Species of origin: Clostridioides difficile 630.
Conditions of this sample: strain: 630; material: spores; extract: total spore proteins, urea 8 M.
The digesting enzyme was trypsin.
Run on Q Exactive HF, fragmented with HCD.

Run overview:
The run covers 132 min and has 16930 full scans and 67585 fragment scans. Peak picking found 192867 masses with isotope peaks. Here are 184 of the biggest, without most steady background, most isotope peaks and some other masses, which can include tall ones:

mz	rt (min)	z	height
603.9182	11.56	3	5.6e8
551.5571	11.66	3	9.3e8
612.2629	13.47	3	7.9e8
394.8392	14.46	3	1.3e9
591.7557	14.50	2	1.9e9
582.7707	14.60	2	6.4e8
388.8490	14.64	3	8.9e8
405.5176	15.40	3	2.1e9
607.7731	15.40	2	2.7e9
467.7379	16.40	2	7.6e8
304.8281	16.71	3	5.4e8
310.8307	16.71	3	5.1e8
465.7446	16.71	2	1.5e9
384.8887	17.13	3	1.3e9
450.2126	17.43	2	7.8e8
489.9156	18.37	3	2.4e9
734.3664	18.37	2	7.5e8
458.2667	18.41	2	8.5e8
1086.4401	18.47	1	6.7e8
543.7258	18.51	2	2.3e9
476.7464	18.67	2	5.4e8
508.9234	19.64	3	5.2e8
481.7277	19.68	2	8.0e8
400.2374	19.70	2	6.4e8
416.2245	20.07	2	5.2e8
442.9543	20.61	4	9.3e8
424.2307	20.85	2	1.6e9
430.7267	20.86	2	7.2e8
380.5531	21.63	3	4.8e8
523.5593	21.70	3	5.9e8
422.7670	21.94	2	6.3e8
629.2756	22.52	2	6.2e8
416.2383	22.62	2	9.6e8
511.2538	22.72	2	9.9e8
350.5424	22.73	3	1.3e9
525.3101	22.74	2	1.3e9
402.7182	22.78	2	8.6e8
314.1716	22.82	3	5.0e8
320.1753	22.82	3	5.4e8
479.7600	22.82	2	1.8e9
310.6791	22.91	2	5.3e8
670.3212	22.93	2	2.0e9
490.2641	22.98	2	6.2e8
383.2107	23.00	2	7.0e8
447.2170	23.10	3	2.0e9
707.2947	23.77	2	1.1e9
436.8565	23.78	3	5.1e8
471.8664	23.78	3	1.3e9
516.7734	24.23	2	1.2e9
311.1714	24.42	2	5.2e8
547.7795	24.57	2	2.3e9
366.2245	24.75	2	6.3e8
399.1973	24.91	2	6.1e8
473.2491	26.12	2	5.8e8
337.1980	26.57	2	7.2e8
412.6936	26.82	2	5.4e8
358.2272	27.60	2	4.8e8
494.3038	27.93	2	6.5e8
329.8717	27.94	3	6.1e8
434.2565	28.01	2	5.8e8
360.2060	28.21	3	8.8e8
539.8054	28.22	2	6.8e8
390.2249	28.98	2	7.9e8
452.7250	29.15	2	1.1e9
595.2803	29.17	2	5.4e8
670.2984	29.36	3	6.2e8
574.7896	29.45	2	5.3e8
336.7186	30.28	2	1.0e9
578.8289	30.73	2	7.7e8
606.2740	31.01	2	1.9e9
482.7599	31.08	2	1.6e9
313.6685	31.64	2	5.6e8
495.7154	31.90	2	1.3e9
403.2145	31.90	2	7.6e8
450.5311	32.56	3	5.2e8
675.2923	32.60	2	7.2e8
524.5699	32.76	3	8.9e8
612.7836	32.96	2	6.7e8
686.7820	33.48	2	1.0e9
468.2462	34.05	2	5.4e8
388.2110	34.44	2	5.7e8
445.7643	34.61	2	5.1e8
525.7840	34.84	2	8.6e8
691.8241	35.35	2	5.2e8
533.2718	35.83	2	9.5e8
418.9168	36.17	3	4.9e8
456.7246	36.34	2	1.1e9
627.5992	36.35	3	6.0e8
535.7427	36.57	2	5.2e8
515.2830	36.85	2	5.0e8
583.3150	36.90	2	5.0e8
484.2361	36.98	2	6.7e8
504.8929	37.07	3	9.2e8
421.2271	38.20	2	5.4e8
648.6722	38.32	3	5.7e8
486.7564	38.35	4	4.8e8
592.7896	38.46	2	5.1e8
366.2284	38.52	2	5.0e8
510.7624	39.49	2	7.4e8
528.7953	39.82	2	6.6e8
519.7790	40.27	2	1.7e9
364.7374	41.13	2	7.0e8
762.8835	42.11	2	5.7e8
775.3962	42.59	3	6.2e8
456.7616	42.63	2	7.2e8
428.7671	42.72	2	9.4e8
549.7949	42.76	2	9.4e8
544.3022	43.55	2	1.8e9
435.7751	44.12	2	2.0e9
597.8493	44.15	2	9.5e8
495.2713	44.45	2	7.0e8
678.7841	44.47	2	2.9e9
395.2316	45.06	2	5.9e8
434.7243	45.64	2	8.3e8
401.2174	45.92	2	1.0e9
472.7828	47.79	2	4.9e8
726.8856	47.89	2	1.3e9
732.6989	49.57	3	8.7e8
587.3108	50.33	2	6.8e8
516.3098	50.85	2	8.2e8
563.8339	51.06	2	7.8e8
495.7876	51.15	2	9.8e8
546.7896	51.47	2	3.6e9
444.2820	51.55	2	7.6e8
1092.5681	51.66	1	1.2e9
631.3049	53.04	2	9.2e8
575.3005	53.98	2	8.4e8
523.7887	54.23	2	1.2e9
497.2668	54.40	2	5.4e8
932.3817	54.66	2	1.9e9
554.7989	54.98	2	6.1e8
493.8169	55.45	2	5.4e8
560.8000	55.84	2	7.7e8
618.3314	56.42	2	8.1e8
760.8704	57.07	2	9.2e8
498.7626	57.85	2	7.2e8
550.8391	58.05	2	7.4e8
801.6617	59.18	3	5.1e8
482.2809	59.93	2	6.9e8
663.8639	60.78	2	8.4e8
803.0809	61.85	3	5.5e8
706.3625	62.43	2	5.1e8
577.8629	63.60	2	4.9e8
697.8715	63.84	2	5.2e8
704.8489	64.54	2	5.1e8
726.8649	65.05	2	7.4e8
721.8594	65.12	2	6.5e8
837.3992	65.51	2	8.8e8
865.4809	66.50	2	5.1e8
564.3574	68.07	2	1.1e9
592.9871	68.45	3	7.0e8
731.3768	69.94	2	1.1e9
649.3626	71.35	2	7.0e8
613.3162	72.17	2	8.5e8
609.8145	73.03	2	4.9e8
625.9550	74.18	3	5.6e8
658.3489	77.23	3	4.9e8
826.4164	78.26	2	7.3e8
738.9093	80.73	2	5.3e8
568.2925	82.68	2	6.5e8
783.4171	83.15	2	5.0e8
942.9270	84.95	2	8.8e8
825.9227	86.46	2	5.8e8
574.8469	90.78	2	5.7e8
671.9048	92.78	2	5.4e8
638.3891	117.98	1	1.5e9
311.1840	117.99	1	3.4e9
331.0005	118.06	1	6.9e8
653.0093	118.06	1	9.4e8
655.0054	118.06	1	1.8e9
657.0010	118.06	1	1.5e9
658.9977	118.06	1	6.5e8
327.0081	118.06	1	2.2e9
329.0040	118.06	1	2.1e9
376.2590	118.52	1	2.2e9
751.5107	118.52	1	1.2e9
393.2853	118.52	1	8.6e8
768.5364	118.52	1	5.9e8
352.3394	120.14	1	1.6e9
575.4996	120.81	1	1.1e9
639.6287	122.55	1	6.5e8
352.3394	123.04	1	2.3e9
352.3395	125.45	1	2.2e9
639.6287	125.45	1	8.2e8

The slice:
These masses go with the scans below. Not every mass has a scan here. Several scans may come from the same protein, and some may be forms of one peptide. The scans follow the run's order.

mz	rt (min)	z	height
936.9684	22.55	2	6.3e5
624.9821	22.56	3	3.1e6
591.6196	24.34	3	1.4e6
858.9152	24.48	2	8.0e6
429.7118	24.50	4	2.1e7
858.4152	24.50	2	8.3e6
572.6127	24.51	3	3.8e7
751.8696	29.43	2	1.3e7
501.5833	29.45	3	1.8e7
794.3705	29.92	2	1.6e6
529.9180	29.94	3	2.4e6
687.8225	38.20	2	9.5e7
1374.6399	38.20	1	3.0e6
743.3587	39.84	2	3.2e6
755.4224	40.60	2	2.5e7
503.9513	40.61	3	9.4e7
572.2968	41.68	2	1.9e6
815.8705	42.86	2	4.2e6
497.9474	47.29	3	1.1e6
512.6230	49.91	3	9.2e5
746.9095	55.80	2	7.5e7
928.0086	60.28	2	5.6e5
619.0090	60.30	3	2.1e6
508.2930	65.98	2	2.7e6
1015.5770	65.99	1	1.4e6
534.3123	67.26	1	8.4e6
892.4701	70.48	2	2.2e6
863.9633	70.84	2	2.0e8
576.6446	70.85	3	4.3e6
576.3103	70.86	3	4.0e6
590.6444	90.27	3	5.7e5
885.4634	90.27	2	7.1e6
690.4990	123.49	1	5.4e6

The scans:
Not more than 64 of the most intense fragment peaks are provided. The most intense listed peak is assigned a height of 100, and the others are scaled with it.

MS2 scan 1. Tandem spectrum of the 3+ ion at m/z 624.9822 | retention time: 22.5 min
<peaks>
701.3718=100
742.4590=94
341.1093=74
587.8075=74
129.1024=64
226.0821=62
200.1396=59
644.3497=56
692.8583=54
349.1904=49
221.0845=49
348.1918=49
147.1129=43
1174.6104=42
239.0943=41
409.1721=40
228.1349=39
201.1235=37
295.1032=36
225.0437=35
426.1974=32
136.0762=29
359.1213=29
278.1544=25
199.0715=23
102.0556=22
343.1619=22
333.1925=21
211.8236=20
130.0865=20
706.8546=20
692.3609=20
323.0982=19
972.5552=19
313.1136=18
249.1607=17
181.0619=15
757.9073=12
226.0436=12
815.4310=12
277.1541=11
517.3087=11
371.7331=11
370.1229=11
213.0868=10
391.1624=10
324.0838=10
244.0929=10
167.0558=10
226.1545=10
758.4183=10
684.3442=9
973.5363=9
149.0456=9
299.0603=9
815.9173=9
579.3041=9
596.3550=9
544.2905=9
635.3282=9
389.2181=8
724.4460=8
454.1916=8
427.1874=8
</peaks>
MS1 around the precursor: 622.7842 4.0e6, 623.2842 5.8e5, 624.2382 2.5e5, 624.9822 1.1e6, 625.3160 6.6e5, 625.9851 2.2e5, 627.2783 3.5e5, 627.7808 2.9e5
Ions assigned: 147.1129 y1 | 389.2181 y3 | 517.3087 y4 | 742.4590 y6 | 371.7331 y6^2 | 972.5552 y8 | 544.2905 y9^2 | 1174.6104 y10 | 587.8075 y10^2 | 644.3497 y11^2 | 701.3718 y12^2 | 757.9073 y13^2 | 815.4310 y14^2 | 244.0929 b2 | 359.1213 b3 | 129.1024 y1-H2O | 130.0865 y1-NH3 | 692.3609 y12-H2O^2 | 692.8583 y12-NH3^2 | 226.0821 b2-H2O | 341.1093 b3-H2O | 454.1916 b4-H2O | 102.0556 a1 | 200.1396 internal-IN-CO | 201.1235 internal-LS | 226.1545 internal-PK | 228.1349 internal-IN | 343.1619 internal-NDI | 596.3550 internal-PKKNQ
Possible sequences:
1) ENDINLSDTEPKKNQK [99%]
Source protein: Glutamate synthase (aspB1, Q18C58)

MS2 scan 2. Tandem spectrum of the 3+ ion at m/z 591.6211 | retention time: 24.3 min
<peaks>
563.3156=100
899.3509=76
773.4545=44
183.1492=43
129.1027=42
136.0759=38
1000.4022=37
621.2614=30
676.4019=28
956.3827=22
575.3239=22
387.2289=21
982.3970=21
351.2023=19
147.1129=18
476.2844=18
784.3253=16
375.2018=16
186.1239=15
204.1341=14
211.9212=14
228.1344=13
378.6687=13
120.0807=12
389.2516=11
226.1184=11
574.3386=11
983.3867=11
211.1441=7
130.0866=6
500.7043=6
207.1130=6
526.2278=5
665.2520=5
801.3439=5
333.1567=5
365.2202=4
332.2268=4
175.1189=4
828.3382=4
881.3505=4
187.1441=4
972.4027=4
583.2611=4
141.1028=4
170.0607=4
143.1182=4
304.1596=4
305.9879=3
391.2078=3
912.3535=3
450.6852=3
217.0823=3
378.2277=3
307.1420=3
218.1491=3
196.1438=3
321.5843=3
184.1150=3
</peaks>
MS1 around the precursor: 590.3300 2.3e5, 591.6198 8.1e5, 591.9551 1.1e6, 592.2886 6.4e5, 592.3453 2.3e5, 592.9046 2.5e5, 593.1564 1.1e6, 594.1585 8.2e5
Ions assigned: 147.1129 y1 | 332.2268 y2 | 389.2516 y3 | 476.2844 y4 | 563.3156 y5 | 676.4019 y6 | 773.4545 y7 | 387.2289 y7^2 | 391.2078 b3 | 621.2614 b5 | 784.3253 b6 | 899.3509 b7 | 1000.4022 b8 | 500.7043 b8^2 | 129.1027 y1-H2O | 130.0866 y1-NH3 | 378.2277 y7-H2O^2 | 881.3505 b7-H2O | 982.3970 b8-H2O | 983.3867 b8-NH3 | 207.1130 a2 | 972.4027 a8 | 183.1492 internal-PI-CO | 211.1441 internal-PI | 217.0823 internal-DT | 136.0759 Y immonium
Possible sequences:
1) AYRDDYDTPISSGK(+57.02)K [75%]
Source protein: Glutamate synthase (aspB1, Q18C58), if the peptide is right

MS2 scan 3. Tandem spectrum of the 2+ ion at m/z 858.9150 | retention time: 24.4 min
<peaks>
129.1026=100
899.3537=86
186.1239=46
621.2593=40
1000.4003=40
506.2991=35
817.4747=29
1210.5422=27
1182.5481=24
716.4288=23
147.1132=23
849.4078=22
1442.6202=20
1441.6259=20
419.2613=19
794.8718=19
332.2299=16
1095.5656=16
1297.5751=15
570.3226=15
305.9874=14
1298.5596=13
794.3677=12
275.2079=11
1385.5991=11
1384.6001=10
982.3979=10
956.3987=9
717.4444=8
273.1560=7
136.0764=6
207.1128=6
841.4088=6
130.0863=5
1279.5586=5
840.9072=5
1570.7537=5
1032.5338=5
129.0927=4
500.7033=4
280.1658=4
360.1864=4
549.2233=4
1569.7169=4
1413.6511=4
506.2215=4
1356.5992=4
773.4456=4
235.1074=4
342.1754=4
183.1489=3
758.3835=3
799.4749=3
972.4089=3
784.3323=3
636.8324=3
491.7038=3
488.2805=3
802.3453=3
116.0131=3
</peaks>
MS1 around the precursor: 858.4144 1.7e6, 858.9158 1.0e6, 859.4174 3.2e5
Ions assigned: 147.1132 y1 | 275.2079 y2 | 332.2299 y3 | 419.2613 y4 | 506.2991 y5 | 716.4288 y7 | 817.4747 y8 | 1095.5656 y10 | 235.1074 b2 | 621.2593 b5 | 784.3323 b6 | 899.3537 b7 | 1000.4003 b8 | 500.7033 b8^2 | 549.2233 b9^2 | 1210.5422 b10 | 1297.5751 b11 | 1384.6001 b12 | 1441.6259 b13 | 1569.7169 b14 | 129.1026 y1-H2O | 130.0863 y1-NH3 | 488.2805 y5-H2O | 799.4749 y8-H2O | 982.3979 b8-H2O | 491.7038 b8-H2O^2 | 1279.5586 b11-H2O | 207.1128 a2 | 972.4089 a8 | 1182.5481 a10 | 1356.5992 a12 | 849.4078 precursor-H2O^2 | 186.1239 internal-GK | 273.1560 internal-SGK | 360.1864 internal-SSGK | 570.3226 internal-PISSGK | 136.0764 Y immonium | 1385.5991 b12 M+1 | 1442.6202 b13 M+1
Possible sequences:
1) AYRDDYDTPISSGKK isolated at M+1 [99%]
Source protein: Glutamate synthase (aspB1, Q18C58)

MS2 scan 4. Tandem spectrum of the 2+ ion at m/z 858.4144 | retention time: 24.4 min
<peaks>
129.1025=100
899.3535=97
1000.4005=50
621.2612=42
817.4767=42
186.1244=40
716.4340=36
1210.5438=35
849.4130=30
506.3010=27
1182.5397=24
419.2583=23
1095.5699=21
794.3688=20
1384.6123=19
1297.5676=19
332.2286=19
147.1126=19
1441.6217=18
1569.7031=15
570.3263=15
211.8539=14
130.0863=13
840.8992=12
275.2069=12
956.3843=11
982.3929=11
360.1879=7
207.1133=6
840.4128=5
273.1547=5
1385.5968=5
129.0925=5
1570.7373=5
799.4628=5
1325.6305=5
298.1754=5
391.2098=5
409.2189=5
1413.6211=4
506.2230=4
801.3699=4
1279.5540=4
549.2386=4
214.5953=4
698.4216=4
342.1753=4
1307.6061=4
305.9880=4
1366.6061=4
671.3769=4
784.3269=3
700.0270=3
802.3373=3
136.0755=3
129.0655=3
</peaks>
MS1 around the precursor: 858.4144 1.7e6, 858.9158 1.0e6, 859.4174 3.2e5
Ions assigned: 147.1126 y1 | 275.2069 y2 | 332.2286 y3 | 419.2583 y4 | 506.3010 y5 | 716.4340 y7 | 817.4767 y8 | 1095.5699 y10 | 1325.6305 y12 | 391.2098 b3 | 621.2612 b5 | 784.3269 b6 | 899.3535 b7 | 1000.4005 b8 | 549.2386 b9^2 | 1210.5438 b10 | 1297.5676 b11 | 1384.6123 b12 | 1441.6217 b13 | 1569.7031 b14 | 129.1025 y1-H2O | 130.0863 y1-NH3 | 698.4216 y7-H2O | 799.4628 y8-H2O | 1307.6061 y12-H2O | 982.3929 b8-H2O | 1279.5540 b11-H2O | 1366.6061 b12-H2O | 207.1133 a2 | 1182.5397 a10 | 1413.6211 a13 | 849.4130 precursor-H2O^2 | 186.1244 internal-GK | 273.1547 internal-SGK | 298.1754 internal-PIS | 360.1879 internal-SSGK | 570.3263 internal-PISSGK | 136.0755 Y immonium
Possible sequences:
1) AYRDDYDTPISSGKK [99%]
Source protein: Glutamate synthase (aspB1, Q18C58)

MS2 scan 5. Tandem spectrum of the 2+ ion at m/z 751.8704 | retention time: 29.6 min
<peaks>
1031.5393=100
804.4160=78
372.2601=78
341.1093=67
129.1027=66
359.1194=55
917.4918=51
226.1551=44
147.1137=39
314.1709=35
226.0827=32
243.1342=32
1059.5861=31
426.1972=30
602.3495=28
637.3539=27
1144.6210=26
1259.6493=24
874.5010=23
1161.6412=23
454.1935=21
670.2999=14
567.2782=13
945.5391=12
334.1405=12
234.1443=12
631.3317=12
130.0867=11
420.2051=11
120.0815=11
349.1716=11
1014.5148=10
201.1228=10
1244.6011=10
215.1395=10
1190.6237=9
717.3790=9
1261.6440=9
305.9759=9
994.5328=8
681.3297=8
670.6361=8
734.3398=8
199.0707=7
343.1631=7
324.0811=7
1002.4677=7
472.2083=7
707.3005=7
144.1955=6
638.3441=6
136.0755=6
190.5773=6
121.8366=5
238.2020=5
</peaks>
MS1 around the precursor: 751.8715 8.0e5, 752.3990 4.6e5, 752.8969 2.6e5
Relative to scan 1, the neutral mass is about 370.20 Da lighter. The peaks in common include that scan's b3 and y1. Moved by the same mass: that scan's y6 to 372.2601 (y3 here), y8 to 602.3495 (y5 here), y10 to 804.4160 (y7 here).
Ions assigned: 147.1137 y1 | 372.2601 y3 | 602.3495 y5 | 717.3790 y6 | 804.4160 y7 | 917.4918 y8 | 1031.5393 y9 | 1144.6210 y10 | 1259.6493 y11 | 359.1194 b3 | 472.2083 b4 | 129.1027 y1-H2O | 130.0867 y1-NH3 | 1014.5148 y9-NH3 | 226.0827 b2-H2O | 341.1093 b3-H2O | 454.1935 b4-H2O | 681.3297 b6-H2O | 670.2999 b12-NH3^2 | 201.1228 internal-LS | 226.1551 internal-PK | 343.1631 internal-NDI
Possible sequences:
1) ENDINLSDTEPKK [99%]
Source protein: Glutamate synthase (aspB1, Q18C58)

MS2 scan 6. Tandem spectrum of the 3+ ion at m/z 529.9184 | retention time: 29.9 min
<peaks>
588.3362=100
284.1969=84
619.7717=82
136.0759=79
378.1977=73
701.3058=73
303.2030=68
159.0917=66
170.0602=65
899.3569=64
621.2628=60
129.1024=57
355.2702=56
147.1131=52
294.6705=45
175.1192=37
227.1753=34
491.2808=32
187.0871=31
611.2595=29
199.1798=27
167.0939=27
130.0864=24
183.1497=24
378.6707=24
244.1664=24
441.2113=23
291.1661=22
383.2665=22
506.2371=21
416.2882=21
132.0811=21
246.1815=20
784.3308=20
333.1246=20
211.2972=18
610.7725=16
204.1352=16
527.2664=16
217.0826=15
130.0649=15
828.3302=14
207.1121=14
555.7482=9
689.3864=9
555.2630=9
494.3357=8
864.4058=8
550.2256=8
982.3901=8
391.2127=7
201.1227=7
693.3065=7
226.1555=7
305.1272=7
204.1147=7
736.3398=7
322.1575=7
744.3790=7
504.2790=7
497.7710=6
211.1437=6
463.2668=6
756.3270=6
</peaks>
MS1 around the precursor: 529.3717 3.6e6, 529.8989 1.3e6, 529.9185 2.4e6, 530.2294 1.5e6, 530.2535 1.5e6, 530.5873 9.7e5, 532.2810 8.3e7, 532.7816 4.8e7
Relative to scan 4, the neutral mass is about 128.08 Da lighter. Shared peaks include scan 4's b3, b5, b6, b7 and y1. Moved by the same mass: that scan's y8 to 689.3864 (y7 here).
Ions assigned: 147.1131 y1 | 204.1352 y2 | 291.1661 y3 | 378.1977 y4 | 491.2808 y5 | 588.3362 y6 | 294.6705 y6^2 | 689.3864 y7 | 391.2127 b3 | 506.2371 b4 | 621.2628 b5 | 784.3308 b6 | 899.3569 b7 | 129.1024 y1-H2O | 130.0864 y1-NH3 | 982.3901 b8-H2O | 207.1121 a2 | 756.3270 a6 | 550.2256 internal-YRDD | 136.0759 Y immonium
Possible sequences:
1) AYRDDYDTPISSGK [90%]
Source protein: Glutamate synthase (aspB1, Q18C58)

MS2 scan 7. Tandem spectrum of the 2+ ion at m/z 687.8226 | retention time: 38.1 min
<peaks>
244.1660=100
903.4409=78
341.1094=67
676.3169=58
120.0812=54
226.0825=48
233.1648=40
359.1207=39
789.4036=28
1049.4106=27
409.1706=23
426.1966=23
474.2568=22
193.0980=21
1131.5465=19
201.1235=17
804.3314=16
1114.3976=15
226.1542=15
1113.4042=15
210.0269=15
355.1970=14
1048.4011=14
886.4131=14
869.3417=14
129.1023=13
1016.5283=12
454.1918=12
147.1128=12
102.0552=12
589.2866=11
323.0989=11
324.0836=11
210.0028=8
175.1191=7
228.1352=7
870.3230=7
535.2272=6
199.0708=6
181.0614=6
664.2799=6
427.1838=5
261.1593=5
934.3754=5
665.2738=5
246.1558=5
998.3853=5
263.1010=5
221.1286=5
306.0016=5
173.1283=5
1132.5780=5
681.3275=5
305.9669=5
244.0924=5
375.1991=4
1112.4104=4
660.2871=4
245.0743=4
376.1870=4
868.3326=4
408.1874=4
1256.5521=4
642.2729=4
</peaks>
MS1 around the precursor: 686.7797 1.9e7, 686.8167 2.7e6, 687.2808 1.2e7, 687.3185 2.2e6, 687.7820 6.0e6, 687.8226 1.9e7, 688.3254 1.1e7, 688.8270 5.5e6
Relative to scan 5, the neutral mass is about 128.10 Da lighter. The peaks in common include that scan's b3 and y1. Moved by the same mass: that scan's y3 to 244.1660 (y2 here), y5 to 474.2568 (y4 here), y6 to 589.2866 (y5 here), y7 to 676.3169 (y6 here), y8 to 789.4036 (y7 here).
Ions assigned: 147.1128 y1 | 244.1660 y2 | 474.2568 y4 | 589.2866 y5 | 676.3169 y6 | 789.4036 y7 | 903.4409 y8 | 1016.5283 y9 | 1131.5465 y10 | 244.0924 b2 | 359.1207 b3 | 129.1023 y1-H2O | 226.1542 y2-H2O | 355.1970 y3-H2O | 886.4131 y8-NH3 | 226.0825 b2-H2O | 341.1094 b3-H2O | 454.1918 b4-H2O | 681.3275 b6-H2O | 102.0552 a1 | 173.1283 internal-LS-CO | 201.1235 internal-LS | 228.1352 internal-IN
Possible sequences:
1) ENDINLSDTEPK [99%]
Source protein: Glutamate synthase (aspB1, Q18C58)
Looks chimeric with: LFDEGM(+15.99)EC(+57.02)EAR, 2+, precursor 686.78. Ions: 175.1191 y1 | 246.1558 y2 | 261.1593 b2 | 375.1991 y3 | 376.1870 b3 | 535.2272 y4 | 868.3326 y7

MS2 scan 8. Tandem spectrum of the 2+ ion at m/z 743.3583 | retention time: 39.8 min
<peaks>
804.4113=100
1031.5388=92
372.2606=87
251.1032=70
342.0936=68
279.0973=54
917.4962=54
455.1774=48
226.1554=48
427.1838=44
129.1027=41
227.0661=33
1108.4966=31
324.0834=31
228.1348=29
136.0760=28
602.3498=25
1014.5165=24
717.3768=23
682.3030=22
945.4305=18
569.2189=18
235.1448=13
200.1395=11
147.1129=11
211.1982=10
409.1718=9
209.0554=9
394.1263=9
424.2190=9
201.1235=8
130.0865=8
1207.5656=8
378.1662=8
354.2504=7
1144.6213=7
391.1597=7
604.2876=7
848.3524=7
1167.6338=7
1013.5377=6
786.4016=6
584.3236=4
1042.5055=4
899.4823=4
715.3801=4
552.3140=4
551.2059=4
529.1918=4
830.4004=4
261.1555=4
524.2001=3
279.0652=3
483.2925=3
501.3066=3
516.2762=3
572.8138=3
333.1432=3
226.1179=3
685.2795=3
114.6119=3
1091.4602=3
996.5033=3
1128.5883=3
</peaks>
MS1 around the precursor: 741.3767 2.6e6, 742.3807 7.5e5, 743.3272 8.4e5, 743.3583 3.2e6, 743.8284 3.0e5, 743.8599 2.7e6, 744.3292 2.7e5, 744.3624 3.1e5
Compared with scan 5, this peptide measures about 17.02 Da lighter. The peaks in common include scan 5's y1, y3, y5, y6, y7, y8, y9 and y10. Moved by the same mass: that scan's b3 to 342.0936, b4 to 455.1774.
Ions assigned: 147.1129 y1 | 372.2606 y3 | 501.3066 y4 | 602.3498 y5 | 717.3768 y6 | 804.4113 y7 | 917.4962 y8 | 1031.5388 y9 | 516.2762 y9^2 | 1144.6213 y10 | 572.8138 y10^2 | 227.0661 b2 | 342.0936 b3 | 455.1774 b4 | 569.2189 b5 | 682.3030 b6 | 129.1027 y1-H2O | 130.0865 y1-NH3 | 354.2504 y3-H2O | 483.2925 y4-H2O | 786.4016 y7-H2O | 899.4823 y8-H2O | 1014.5165 y9-NH3 | 209.0554 b2-H2O | 324.0834 b3-H2O | 551.2059 b5-H2O | 427.1838 a4 | 200.1395 internal-IN-CO | 201.1235 internal-LS | 226.1554 internal-PK | 228.1348 internal-IN
Possible sequences:
1) EN(-17.03)DINLSDTEPKK [75%]
Source protein: Glutamate synthase (aspB1, Q18C58), if the peptide is right

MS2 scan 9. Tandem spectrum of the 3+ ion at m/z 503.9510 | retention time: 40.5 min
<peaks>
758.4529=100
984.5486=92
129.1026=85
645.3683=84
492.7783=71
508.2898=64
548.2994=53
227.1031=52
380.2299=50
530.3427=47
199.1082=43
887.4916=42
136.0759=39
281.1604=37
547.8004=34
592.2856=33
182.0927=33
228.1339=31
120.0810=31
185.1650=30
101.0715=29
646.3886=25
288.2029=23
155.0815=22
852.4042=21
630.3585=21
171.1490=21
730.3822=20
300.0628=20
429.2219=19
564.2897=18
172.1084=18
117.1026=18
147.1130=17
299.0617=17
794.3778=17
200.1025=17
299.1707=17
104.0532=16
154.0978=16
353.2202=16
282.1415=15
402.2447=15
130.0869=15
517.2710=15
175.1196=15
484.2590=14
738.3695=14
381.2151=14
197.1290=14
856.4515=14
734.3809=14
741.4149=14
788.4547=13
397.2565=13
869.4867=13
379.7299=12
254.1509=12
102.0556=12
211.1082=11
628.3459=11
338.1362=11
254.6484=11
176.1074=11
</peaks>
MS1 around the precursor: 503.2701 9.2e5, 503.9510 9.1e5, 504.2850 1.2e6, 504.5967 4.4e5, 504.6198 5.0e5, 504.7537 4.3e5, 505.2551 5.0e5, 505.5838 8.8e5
Ions assigned: 147.1130 y1 | 530.3427 y4 | 645.3683 y5 | 758.4529 y6 | 379.7299 y6^2 | 887.4916 y7 | 984.5486 y8 | 492.7783 y8^2 | 200.1025 b2 | 299.1707 b3 | 129.1026 y1-H2O | 130.0869 y1-NH3 | 628.3459 y5-NH3 | 869.4867 y7-H2O | 547.8004 y9-H2O^2 | 548.2994 y9-NH3^2 | 182.0927 b2-H2O | 281.1604 b3-H2O | 282.1415 b3-NH3 | 380.2299 b4-H2O | 381.2151 b4-NH3 | 508.2898 b5-H2O | 734.3809 b7-H2O | 101.0715 a1 | 172.1084 a2 | 199.1082 internal-PE-CO | 227.1031 internal-PE | 228.1339 internal-VQ | 102.0556 E immonium
Possible sequences:
1) QAVVQPEIDNIRK [99%]
Source protein: Glutamate synthase (aspB1, Q18C58)

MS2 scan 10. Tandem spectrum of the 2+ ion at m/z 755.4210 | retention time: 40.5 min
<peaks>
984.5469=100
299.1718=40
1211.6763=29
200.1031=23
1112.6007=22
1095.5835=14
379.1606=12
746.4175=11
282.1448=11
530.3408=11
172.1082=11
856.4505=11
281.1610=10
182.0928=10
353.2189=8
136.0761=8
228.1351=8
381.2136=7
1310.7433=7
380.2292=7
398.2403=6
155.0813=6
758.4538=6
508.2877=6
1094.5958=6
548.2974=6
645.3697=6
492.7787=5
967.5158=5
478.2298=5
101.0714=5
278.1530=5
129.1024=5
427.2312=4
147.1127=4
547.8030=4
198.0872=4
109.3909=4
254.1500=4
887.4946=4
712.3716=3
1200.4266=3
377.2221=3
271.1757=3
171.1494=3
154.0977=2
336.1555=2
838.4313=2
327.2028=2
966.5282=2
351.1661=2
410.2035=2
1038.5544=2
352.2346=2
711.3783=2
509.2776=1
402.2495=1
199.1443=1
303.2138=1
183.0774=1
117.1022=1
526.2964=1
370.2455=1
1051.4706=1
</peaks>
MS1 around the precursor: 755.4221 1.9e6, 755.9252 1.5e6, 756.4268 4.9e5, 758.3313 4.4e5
The same neutral mass as scan 9, at another charge and at about the same time. Recurring here: scan 9's b3, y1, y4, y5, y6, y7, y8 and y8^2.
Ions assigned: 147.1127 y1 | 303.2138 y2 | 530.3408 y4 | 645.3697 y5 | 758.4538 y6 | 887.4946 y7 | 984.5469 y8 | 492.7787 y8^2 | 1112.6007 y9 | 1211.6763 y10 | 1310.7433 y11 | 200.1031 b2 | 299.1718 b3 | 398.2403 b4 | 526.2964 b5 | 129.1024 y1-H2O | 966.5282 y8-H2O | 967.5158 y8-NH3 | 1094.5958 y9-H2O | 1095.5835 y9-NH3 | 547.8030 y9-H2O^2 | 548.2974 y9-NH3^2 | 182.0928 b2-H2O | 183.0774 b2-NH3 | 281.1610 b3-H2O | 282.1448 b3-NH3 | 380.2292 b4-H2O | 381.2136 b4-NH3 | 508.2877 b5-H2O | 509.2776 b5-NH3 | 101.0714 a1 | 172.1082 a2 | 271.1757 a3 | 370.2455 a4 | 746.4175 precursor-H2O^2 | 171.1494 internal-VV-CO | 199.1443 internal-VV | 228.1351 internal-VQ | 327.2028 internal-VVQ
Possible sequences:
1) QAVVQPEIDNIRK [99%]
Source protein: Glutamate synthase (aspB1, Q18C58)

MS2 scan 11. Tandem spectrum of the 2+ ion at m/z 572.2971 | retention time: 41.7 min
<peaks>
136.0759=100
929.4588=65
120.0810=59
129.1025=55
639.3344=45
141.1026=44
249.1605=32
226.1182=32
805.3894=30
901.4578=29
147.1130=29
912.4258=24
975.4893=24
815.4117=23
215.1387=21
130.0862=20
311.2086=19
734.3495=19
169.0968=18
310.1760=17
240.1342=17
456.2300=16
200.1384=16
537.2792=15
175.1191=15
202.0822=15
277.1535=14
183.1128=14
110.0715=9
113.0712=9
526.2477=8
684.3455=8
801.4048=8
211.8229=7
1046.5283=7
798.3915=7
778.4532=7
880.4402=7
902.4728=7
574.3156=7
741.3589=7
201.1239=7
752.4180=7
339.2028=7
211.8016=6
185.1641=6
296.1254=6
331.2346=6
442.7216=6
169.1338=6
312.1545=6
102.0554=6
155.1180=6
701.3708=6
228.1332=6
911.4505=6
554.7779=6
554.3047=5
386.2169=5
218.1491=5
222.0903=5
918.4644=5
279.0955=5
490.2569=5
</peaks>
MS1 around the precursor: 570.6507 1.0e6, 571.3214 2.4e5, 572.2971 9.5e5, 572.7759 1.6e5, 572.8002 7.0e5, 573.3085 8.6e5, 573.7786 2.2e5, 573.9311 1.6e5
Ions assigned: 147.1130 y1 | 218.1491 y2 | 331.2346 y3 | 574.3156 y6 | 734.3495 y7 | 805.3894 y8 | 918.4644 y9 | 975.4893 y10 | 1046.5283 y11 | 169.0968 b2 | 226.1182 b3 | 339.2028 b4 | 129.1025 y1-H2O | 130.0862 y1-NH3 | 200.1384 y2-H2O | 201.1239 y2-NH3 | 141.1026 a2 | 311.2086 a4
Possible sequences:
1) PAGLAC(+57.02)AGDLAK [99%]
Source protein: Glutamate synthase (aspB1, Q18C58)

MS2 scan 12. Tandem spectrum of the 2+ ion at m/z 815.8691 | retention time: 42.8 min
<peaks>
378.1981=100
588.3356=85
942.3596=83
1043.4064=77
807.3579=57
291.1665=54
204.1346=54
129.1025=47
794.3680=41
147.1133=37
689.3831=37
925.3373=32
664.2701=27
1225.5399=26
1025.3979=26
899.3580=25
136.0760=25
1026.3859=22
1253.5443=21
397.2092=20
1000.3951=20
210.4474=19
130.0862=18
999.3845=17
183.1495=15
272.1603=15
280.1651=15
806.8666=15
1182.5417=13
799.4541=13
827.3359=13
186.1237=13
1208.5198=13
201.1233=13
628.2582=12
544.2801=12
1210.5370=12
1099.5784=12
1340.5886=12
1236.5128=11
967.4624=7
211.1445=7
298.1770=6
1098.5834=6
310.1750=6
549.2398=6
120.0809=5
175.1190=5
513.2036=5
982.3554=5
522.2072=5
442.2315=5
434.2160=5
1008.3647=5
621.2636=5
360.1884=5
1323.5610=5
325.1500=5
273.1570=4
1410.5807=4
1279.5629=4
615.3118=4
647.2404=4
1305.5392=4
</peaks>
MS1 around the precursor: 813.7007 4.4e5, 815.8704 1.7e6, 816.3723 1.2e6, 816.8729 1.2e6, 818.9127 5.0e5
Relative to scan 6, this peptide measures about 42.99 Da heavier. Recurring here: that scan's y1, y2, y3, y4, y6 and y7. Moved by the same mass: that scan's b4 to 549.2398, b6 to 827.3359, b7 to 942.3596.
Ions assigned: 147.1133 y1 | 204.1346 y2 | 291.1665 y3 | 378.1981 y4 | 588.3356 y6 | 689.3831 y7 | 434.2160 b3 | 549.2398 b4 | 664.2701 b5 | 827.3359 b6 | 942.3596 b7 | 1043.4064 b8 | 522.2072 b8^2 | 1253.5443 b10 | 1340.5886 b11 | 129.1025 y1-H2O | 130.0862 y1-NH3 | 186.1237 y2-H2O | 273.1570 y3-H2O | 360.1884 y4-H2O | 647.2404 b5-NH3 | 925.3373 b7-NH3 | 1025.3979 b8-H2O | 1026.3859 b8-NH3 | 513.2036 b8-H2O^2 | 1236.5128 b10-NH3 | 1323.5610 b11-NH3 | 1410.5807 b12-NH3 | 806.8666 precursor-H2O^2 | 807.3579 precursor-NH3^2 | 183.1495 internal-PI-CO | 201.1233 internal-IS | 211.1445 internal-PI | 280.1651 internal-PIS-H2O | 298.1770 internal-PIS | 442.2315 internal-PISSG | 136.0760 Y immonium
Possible sequences:
1) (+43.01)-AYRDDYDTPISSGK [85%]
Source protein: Glutamate synthase (aspB1, Q18C58)

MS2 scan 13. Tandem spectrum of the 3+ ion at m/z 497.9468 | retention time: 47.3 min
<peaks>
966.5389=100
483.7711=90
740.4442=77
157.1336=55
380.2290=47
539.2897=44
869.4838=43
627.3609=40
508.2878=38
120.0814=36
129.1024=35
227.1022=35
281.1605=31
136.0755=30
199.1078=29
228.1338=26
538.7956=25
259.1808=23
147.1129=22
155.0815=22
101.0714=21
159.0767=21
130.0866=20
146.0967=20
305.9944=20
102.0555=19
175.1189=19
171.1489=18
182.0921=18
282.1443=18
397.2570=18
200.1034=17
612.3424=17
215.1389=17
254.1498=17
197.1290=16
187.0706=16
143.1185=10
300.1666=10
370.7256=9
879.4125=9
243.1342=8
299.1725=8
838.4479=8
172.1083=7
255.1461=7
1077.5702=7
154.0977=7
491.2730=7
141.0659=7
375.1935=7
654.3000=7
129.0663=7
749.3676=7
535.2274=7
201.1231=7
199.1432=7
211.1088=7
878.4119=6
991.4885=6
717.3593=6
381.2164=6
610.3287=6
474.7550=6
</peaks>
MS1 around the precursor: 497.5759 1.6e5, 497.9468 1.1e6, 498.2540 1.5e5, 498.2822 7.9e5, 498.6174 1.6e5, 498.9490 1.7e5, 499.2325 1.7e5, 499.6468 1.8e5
Relative to scan 10, this peptide measures about 18.01 Da lighter. The peaks in common include that scan's b2, b3 and y1. Moved by the same mass, divided by the ion's charge: that scan's y5 to 627.3609, y6 to 740.4442, y7 to 869.4838, y8 to 966.5389, y8^2 to 483.7711.
Ions assigned: 147.1129 y1 | 627.3609 y5 | 740.4442 y6 | 370.7256 y6^2 | 869.4838 y7 | 966.5389 y8 | 483.7711 y8^2 | 200.1034 b2 | 299.1725 b3 | 129.1024 y1-H2O | 130.0866 y1-NH3 | 610.3287 y5-NH3 | 1077.5702 y9-NH3 | 538.7956 y9-H2O^2 | 539.2897 y9-NH3^2 | 182.0921 b2-H2O | 281.1605 b3-H2O | 282.1443 b3-NH3 | 380.2290 b4-H2O | 381.2164 b4-NH3 | 508.2878 b5-H2O | 101.0714 a1 | 172.1083 a2 | 171.1489 internal-VV-CO | 199.1078 internal-PE-CO | 199.1432 internal-VV | 211.1088 internal-ID(-18.01) | 215.1389 internal-EI-CO | 227.1022 internal-PE | 228.1338 internal-VQ | 243.1342 internal-EI | 102.0555 E immonium
Possible sequences:
1) QAVVQPEID(-18.01)NIRK [85%]
Source protein: Glutamate synthase (aspB1, Q18C58)

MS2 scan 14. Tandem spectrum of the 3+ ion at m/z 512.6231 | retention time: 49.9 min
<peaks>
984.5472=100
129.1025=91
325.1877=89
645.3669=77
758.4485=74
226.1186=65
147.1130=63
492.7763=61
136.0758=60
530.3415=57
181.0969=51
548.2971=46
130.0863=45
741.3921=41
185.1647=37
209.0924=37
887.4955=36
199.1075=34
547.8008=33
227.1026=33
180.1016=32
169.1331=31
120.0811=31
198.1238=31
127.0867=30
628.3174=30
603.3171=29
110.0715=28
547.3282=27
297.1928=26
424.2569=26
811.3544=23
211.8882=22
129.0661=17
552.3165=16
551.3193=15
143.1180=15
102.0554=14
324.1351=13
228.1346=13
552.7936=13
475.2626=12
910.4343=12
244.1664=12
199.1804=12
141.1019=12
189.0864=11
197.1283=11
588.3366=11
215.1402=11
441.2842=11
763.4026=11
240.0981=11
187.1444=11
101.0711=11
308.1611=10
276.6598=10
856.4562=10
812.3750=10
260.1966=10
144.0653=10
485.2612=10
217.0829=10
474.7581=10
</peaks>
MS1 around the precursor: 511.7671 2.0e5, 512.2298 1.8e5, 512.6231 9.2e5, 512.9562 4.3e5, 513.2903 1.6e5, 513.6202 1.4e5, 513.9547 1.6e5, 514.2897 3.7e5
Relative to scan 9, the neutral mass is about 26.02 Da heavier. Shared peaks include scan 9's y1, y4, y5, y6, y7, y8 and y8^2. Moved by the same mass: that scan's b2 to 226.1186, b3 to 325.1877.
Ions assigned: 147.1130 y1 | 530.3415 y4 | 645.3669 y5 | 758.4485 y6 | 887.4955 y7 | 984.5472 y8 | 492.7763 y8^2 | 226.1186 b2 | 325.1877 b3 | 424.2569 b4 | 552.3165 b5 | 129.1025 y1-H2O | 130.0863 y1-NH3 | 547.8008 y9-H2O^2 | 548.2971 y9-NH3^2 | 209.0924 b2-NH3 | 308.1611 b3-NH3 | 127.0867 a1 | 198.1238 a2 | 297.1928 a3 | 199.1075 internal-PE-CO | 227.1026 internal-PE | 228.1346 internal-VQ | 101.0711 Q immonium | 102.0554 E immonium
Possible sequences:
1) (+26.02)-QAVVQPEIDNIRK [85%]
Source protein: Glutamate synthase (aspB1, Q18C58)

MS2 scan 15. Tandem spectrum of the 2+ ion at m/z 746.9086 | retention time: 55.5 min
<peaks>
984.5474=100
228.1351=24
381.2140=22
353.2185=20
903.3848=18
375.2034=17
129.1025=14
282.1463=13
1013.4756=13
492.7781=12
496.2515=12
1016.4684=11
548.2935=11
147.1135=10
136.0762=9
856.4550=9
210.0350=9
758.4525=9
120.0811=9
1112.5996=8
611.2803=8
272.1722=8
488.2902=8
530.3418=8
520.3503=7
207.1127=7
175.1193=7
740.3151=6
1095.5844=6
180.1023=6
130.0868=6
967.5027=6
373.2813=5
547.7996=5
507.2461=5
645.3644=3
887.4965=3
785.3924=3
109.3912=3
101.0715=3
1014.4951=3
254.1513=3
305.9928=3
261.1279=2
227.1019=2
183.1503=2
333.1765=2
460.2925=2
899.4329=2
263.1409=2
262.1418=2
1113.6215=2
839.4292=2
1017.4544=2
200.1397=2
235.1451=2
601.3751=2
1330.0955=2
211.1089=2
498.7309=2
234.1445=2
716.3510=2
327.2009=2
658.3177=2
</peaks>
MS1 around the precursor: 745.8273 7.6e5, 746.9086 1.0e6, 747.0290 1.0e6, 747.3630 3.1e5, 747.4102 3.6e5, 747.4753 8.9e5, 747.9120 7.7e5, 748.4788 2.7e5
Against scan 10, this peptide measures about 17.02 Da lighter. The peaks in common include that scan's y1, y4, y5, y6, y7, y8, y8^2 and y9. Shifted by that mass: scan 10's b3 to 282.1463, b4 to 381.2140.
Ions assigned: 147.1135 y1 | 530.3418 y4 | 645.3644 y5 | 758.4525 y6 | 887.4965 y7 | 984.5474 y8 | 492.7781 y8^2 | 1112.5996 y9 | 282.1463 b3 | 381.2140 b4 | 129.1025 y1-H2O | 130.0868 y1-NH3 | 1095.5844 y9-NH3 | 547.7996 y9-H2O^2 | 548.2935 y9-NH3^2 | 254.1513 a3 | 353.2185 a4 | 200.1397 internal-VQ-CO | 227.1019 internal-PE | 228.1351 internal-VQ | 327.2009 internal-VVQ | 101.0715 Q immonium
Possible sequences:
1) (-17.03)-QAVVQPEIDNIRK [99%]
Source protein: Glutamate synthase (aspB1, Q18C58)

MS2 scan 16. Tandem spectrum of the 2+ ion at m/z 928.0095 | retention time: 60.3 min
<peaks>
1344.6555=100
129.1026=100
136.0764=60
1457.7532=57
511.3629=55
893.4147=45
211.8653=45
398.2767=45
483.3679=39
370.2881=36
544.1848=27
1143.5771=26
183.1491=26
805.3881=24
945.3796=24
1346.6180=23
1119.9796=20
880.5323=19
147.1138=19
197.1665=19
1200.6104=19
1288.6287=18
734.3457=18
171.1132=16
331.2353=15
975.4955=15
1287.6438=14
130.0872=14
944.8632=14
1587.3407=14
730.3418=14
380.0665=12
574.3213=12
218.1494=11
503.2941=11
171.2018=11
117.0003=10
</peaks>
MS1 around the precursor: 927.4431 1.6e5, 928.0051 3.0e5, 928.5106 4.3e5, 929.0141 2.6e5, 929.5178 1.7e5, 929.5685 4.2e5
Relative to scan 11, this peptide measures about 711.42 Da heavier. Shared peaks include that scan's y1, y2, y3, y6, y7, y8 and y10. Shifted by that mass: scan 11's b2 to 880.5323 (b10 here).
Ions assigned: 147.1138 y1 | 218.1494 y2 | 331.2353 y3 | 574.3213 y6 | 734.3457 y7 | 805.3881 y8 | 975.4955 y10 | 1143.5771 y12 | 1200.6104 y13 | 1287.6438 y14 | 1344.6555 y15 | 1457.7532 y16 | 398.2767 b4 | 511.3629 b5 | 880.5323 b10 | 129.1026 y1-H2O | 130.0872 y1-NH3 | 483.3679 a5 | 171.1132 internal-VA
Possible sequences:
1) KVAVIGSGPAGLAC(+57.02)AGDLAK [99%]
Source protein: Glutamate synthase (aspB1, Q18C58)

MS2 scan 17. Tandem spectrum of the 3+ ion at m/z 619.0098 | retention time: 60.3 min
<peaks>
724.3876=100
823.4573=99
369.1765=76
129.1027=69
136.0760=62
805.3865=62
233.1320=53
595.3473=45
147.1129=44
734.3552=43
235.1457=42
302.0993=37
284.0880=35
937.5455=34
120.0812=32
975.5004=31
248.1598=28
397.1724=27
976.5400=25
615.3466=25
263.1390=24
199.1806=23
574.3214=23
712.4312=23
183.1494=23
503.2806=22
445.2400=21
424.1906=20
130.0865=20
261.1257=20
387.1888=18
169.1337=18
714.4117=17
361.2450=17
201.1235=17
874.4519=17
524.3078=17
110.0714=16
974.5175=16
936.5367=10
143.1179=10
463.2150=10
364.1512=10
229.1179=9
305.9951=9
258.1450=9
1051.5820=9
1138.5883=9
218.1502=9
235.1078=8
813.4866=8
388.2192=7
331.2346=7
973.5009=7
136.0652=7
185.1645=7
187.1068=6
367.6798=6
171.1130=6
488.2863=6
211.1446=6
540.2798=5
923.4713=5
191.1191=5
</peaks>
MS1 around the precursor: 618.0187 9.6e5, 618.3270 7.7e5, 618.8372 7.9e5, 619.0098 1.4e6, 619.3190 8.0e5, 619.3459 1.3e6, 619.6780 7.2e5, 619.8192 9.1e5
The same neutral mass as scan 16, at another charge and at about the same time. The peaks in common include scan 16's y1, y2, y3, y6, y7, y8 and y10.
Ions assigned: 147.1129 y1 | 218.1502 y2 | 331.2346 y3 | 503.2806 y5 | 574.3214 y6 | 734.3552 y7 | 367.6798 y7^2 | 805.3865 y8 | 975.5004 y10 | 712.4312 b8 | 937.5455 b11 | 129.1027 y1-H2O | 130.0865 y1-NH3 | 201.1235 y2-NH3 | 211.1446 b2-NH3 | 258.1450 internal-IGS
Possible sequences:
1) KVAVIGSGPAGLAC(+57.02)AGDLAK [99%]
Source protein: Glutamate synthase (aspB1, Q18C58)

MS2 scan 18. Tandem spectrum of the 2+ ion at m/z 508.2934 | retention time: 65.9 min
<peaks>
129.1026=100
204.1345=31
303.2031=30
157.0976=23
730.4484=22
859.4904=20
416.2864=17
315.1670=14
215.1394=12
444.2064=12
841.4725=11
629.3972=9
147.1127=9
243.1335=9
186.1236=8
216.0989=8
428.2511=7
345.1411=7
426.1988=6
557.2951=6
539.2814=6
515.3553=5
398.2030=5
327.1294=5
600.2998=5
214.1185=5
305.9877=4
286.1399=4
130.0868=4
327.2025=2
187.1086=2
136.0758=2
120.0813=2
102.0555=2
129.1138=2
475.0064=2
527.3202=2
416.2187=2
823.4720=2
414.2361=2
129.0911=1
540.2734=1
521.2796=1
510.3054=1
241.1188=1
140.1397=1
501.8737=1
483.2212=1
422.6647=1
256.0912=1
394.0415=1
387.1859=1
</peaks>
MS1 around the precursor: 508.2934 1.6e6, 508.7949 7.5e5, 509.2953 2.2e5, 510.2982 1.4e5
Ions assigned: 147.1127 y1 | 204.1345 y2 | 303.2031 y3 | 416.2864 y4 | 515.3553 y5 | 629.3972 y6 | 730.4484 y7 | 859.4904 y8 | 157.0976 b1 | 286.1399 b2 | 387.1859 b3 | 600.2998 b5 | 130.0868 y1-NH3 | 186.1236 y2-H2O | 187.1086 y2-NH3 | 841.4725 y8-H2O | 483.2212 b4-H2O | 129.1026 a1 | 214.1185 internal-NV | 216.0989 internal-TN | 315.1670 internal-TNV | 327.1294 internal-ETN-H2O | 327.2025 internal-NVI | 345.1411 internal-ETN | 428.2511 internal-TNVI | 444.2064 internal-ETNV | 102.0555 E immonium
Possible sequences:
1) (+43.01)-IETNVIVGK [90%]
Source protein: Glutamate synthase (aspB1, Q18C58)

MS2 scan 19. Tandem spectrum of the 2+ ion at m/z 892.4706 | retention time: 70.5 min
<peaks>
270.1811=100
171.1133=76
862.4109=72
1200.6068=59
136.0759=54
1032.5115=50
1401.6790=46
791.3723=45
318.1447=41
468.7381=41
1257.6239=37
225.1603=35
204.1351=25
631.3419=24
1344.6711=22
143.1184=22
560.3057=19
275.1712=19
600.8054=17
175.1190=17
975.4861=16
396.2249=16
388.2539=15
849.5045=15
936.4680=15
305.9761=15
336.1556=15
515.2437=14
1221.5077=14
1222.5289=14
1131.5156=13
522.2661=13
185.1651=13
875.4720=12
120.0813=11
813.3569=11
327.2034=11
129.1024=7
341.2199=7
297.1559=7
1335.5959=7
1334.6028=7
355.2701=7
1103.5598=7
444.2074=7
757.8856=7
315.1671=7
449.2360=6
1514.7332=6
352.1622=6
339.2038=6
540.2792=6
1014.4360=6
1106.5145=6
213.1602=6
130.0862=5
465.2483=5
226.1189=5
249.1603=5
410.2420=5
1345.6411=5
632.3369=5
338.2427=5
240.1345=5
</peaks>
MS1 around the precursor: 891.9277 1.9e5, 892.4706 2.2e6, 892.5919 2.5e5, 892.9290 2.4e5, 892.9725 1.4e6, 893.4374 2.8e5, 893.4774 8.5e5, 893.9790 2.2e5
Ions assigned: no ion series assigned
Possible sequences: no peptide assigned

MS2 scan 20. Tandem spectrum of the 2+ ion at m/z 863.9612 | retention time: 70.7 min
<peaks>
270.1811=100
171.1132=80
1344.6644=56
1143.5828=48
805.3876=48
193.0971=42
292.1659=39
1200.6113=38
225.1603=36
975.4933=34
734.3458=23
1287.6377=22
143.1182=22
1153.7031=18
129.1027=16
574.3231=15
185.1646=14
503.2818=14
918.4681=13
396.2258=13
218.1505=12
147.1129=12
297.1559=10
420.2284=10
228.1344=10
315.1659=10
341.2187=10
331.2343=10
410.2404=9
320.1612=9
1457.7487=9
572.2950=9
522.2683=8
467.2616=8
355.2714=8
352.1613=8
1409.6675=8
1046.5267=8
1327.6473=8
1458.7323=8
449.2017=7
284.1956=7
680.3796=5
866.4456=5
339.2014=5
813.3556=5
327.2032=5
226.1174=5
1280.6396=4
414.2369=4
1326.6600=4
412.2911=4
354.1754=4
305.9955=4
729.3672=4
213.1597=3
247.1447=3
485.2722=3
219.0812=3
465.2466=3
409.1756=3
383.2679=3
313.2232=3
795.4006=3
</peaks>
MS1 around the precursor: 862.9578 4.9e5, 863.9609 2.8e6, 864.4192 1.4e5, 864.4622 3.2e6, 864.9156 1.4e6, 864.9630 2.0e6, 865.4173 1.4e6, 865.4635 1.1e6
Compared with scan 16, this peptide measures about 128.10 Da lighter. Recurring here: scan 16's y7, y8, y10, y12, y13, y14, y15 and y16. Shifted by that mass: that scan's b4 to 270.1811 (b3 here), b5 to 383.2679 (b4 here).
Ions assigned: 147.1129 y1 | 218.1505 y2 | 331.2343 y3 | 503.2818 y5 | 574.3231 y6 | 734.3458 y7 | 805.3876 y8 | 918.4681 y9 | 975.4933 y10 | 1046.5267 y11 | 1143.5828 y12 | 572.2950 y12^2 | 1200.6113 y13 | 1287.6377 y14 | 1344.6644 y15 | 1457.7487 y16 | 729.3672 y16^2 | 171.1132 b2 | 270.1811 b3 | 383.2679 b4 | 129.1027 y1-H2O | 313.2232 y3-H2O | 485.2722 y5-H2O | 1326.6600 y15-H2O | 1327.6473 y15-NH3 | 143.1182 a2 | 355.2714 a4 | 185.1646 internal-VI-CO | 213.1597 internal-VI | 226.1174 internal-GPA | 284.1956 internal-AVI | 315.1659 internal-IGSG | 339.2014 internal-PAGL | 341.2187 internal-AVIG | 410.2404 internal-PAGLA
Possible sequences:
1) VAVIGSGPAGLAC(+57.02)AGDLAK [99%]
Source protein: Glutamate synthase (aspB1, Q18C58)

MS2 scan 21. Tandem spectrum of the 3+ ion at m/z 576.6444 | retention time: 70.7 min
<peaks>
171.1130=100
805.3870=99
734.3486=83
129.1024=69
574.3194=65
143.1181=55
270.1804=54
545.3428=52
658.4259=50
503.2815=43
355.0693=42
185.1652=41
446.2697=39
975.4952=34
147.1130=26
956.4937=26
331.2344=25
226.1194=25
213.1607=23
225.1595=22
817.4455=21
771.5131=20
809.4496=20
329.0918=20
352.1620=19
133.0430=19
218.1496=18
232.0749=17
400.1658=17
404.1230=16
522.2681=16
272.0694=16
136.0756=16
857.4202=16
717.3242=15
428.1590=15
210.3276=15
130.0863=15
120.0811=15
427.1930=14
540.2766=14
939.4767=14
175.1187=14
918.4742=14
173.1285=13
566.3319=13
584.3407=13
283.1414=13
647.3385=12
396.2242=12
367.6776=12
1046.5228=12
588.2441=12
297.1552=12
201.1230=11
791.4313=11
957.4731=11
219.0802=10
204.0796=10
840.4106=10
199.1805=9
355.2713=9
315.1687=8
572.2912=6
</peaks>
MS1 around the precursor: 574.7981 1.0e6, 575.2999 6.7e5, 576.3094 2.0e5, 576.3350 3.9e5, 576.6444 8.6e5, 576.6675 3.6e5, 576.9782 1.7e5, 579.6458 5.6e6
Ions assigned: 147.1130 y1 | 218.1496 y2 | 331.2344 y3 | 503.2815 y5 | 574.3194 y6 | 734.3486 y7 | 367.6776 y7^2 | 805.3870 y8 | 918.4742 y9 | 975.4952 y10 | 1046.5228 y11 | 572.2912 y12^2 | 171.1130 b2 | 270.1804 b3 | 584.3407 b7 | 809.4496 b10 | 129.1024 y1-H2O | 130.0863 y1-NH3 | 201.1230 y2-NH3 | 717.3242 y7-NH3 | 957.4731 y10-H2O | 566.3319 b7-H2O | 791.4313 b10-H2O | 143.1181 a2 | 185.1652 internal-VI-CO | 204.0796 internal-AC(+57.02)-CO | 213.1607 internal-VI | 226.1194 internal-GPA | 232.0749 internal-AC(+57.02) | 283.1414 internal-GPAG | 315.1687 internal-IGSG | 404.1230 internal-C(+57.02)AGD | 133.0430 C(cam) immonium
Possible sequences:
1) VAVIGSGPAGLAC(+57.02)AGDLAK isolated at M+1 [99%]
Source protein: Glutamate synthase (aspB1, Q18C58)

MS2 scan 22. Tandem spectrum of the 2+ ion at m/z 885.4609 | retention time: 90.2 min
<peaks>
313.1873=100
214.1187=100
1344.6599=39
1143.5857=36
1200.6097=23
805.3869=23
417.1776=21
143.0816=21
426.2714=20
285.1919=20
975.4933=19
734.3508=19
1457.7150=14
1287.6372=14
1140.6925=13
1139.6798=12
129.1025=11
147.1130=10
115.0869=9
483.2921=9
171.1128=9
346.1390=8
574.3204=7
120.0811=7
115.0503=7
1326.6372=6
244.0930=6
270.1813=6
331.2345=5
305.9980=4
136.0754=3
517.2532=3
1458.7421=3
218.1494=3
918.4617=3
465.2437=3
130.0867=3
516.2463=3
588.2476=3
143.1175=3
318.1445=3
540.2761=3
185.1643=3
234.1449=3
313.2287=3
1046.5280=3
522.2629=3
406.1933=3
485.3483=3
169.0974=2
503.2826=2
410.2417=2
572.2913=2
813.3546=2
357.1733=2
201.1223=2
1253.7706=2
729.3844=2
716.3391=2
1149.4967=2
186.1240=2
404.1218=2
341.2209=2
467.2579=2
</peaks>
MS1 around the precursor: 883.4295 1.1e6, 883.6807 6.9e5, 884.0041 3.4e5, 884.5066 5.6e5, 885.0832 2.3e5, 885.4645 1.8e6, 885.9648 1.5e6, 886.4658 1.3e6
Against scan 20, this peptide measures about 43.00 Da heavier. Recurring here: scan 20's y8, y10, y11, y12, y12^2, y13, y14 and y15. Shifted by that mass: scan 20's b2 to 214.1187, b3 to 313.1873, b4 to 426.2714.
Ions assigned: 147.1130 y1 | 218.1494 y2 | 331.2345 y3 | 503.2826 y5 | 574.3204 y6 | 734.3508 y7 | 805.3869 y8 | 975.4933 y10 | 1046.5280 y11 | 1143.5857 y12 | 572.2913 y12^2 | 1200.6097 y13 | 1287.6372 y14 | 1344.6599 y15 | 143.0816 b1 | 214.1187 b2 | 313.1873 b3 | 426.2714 b4 | 483.2921 b5 | 129.1025 y1-H2O | 130.0867 y1-NH3 | 201.1223 y2-NH3 | 716.3391 y7-H2O | 1326.6372 y15-H2O | 115.0869 a1 | 186.1240 a2 | 285.1919 a3 | 143.1175 internal-AV-CO | 169.0974 internal-PA | 171.1128 internal-AV | 244.0930 internal-AGD | 270.1813 internal-VIG | 341.2209 internal-AVIG | 404.1218 internal-C(+57.02)AGD | 410.2417 internal-PAGLA
Possible sequences:
1) (+43.01)-VAVIGSGPAGLAC(+57.02)AGDLAK [90%]
Source protein: Glutamate synthase (aspB1, Q18C58)

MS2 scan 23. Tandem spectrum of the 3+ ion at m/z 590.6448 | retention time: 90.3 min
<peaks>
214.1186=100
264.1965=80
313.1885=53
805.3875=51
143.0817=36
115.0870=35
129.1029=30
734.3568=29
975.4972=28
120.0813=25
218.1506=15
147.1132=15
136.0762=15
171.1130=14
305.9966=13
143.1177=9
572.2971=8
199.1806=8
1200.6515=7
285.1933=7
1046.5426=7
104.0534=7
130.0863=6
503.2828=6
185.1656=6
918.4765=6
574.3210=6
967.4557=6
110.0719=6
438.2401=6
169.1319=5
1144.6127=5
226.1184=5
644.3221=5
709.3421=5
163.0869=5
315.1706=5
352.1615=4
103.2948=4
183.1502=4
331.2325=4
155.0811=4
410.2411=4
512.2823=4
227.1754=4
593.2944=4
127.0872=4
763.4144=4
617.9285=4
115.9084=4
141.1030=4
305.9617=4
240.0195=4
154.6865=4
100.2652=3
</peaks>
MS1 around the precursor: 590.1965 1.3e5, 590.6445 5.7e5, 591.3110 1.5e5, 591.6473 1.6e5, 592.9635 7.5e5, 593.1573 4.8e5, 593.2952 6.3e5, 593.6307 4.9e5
Same neutral mass as scan 22, in a different charge state and at about the same time. Shared peaks include scan 22's y3, y5, y6, y7, y8, y10, y11 and y12^2.
Ions assigned: 147.1132 y1 | 218.1506 y2 | 331.2325 y3 | 503.2828 y5 | 574.3210 y6 | 734.3568 y7 | 805.3875 y8 | 918.4765 y9 | 975.4972 y10 | 1046.5426 y11 | 572.2971 y12^2 | 644.3221 y14^2 | 143.0817 b1 | 214.1186 b2 | 313.1885 b3 | 129.1029 y1-H2O | 130.0863 y1-NH3 | 115.0870 a1 | 285.1933 a3 | 127.0872 internal-GP-CO | 143.1177 internal-AV-CO | 155.0811 internal-GP | 171.1130 internal-AV | 226.1184 internal-GPA | 410.2411 internal-PAGLA
Possible sequences:
1) (+43.01)-VAVIGSGPAGLAC(+57.02)AGDLAK [85%]
Source protein: Glutamate synthase (aspB1, Q18C58)

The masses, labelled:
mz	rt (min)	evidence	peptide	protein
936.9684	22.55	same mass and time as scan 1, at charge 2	ENDINLSDTEPKKNQK	aspB1
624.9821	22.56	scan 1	ENDINLSDTEPKKNQK	aspB1
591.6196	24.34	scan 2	AYRDDYDTPISSGK(+57.02)K (uncertain)	aspB1, if the peptide is right
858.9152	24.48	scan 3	AYRDDYDTPISSGKK isolated at M+1	aspB1
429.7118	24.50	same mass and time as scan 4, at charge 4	AYRDDYDTPISSGKK	aspB1
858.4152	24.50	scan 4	AYRDDYDTPISSGKK	aspB1
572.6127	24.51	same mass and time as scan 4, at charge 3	AYRDDYDTPISSGKK	aspB1
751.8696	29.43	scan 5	ENDINLSDTEPKK	aspB1
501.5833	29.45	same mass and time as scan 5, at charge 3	ENDINLSDTEPKK	aspB1
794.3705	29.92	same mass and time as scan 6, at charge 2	AYRDDYDTPISSGK	aspB1
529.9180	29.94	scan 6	AYRDDYDTPISSGK	aspB1
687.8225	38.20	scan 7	ENDINLSDTEPK	aspB1
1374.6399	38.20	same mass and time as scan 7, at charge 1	ENDINLSDTEPK	aspB1
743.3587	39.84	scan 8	EN(-17.03)DINLSDTEPKK (uncertain)	aspB1, if the peptide is right
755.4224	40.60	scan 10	QAVVQPEIDNIRK	aspB1
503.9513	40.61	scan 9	QAVVQPEIDNIRK	aspB1
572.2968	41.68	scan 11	PAGLAC(+57.02)AGDLAK	aspB1
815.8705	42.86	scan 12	(+43.01)-AYRDDYDTPISSGK	aspB1
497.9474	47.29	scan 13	QAVVQPEID(-18.01)NIRK	aspB1
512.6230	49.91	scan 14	(+26.02)-QAVVQPEIDNIRK	aspB1
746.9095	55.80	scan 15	(-17.03)-QAVVQPEIDNIRK	aspB1
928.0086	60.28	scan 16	KVAVIGSGPAGLAC(+57.02)AGDLAK	aspB1
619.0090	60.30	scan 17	KVAVIGSGPAGLAC(+57.02)AGDLAK	aspB1
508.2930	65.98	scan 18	(+43.01)-IETNVIVGK	aspB1
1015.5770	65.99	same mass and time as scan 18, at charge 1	(+43.01)-IETNVIVGK	aspB1
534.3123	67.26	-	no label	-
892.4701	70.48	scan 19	no label	-
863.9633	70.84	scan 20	VAVIGSGPAGLAC(+57.02)AGDLAK	aspB1
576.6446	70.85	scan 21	VAVIGSGPAGLAC(+57.02)AGDLAK isolated at M+1	aspB1
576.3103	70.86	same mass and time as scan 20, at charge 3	VAVIGSGPAGLAC(+57.02)AGDLAK	aspB1
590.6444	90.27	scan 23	(+43.01)-VAVIGSGPAGLAC(+57.02)AGDLAK	aspB1
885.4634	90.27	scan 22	(+43.01)-VAVIGSGPAGLAC(+57.02)AGDLAK	aspB1
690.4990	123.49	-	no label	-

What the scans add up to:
- Scans 1, 3, 4, 5, 6, 7, 9, 10, 11, 12, 13, 14, 15, 16, 17, 18, 20, 21, 22 and 23: 10 peptides of Glutamate synthase (aspB1, Q18C58). These scans cover residues 126-160, 190-202, 207-215 and 268-282 of its 464 residues. Scans 2 and 8 may belong here too.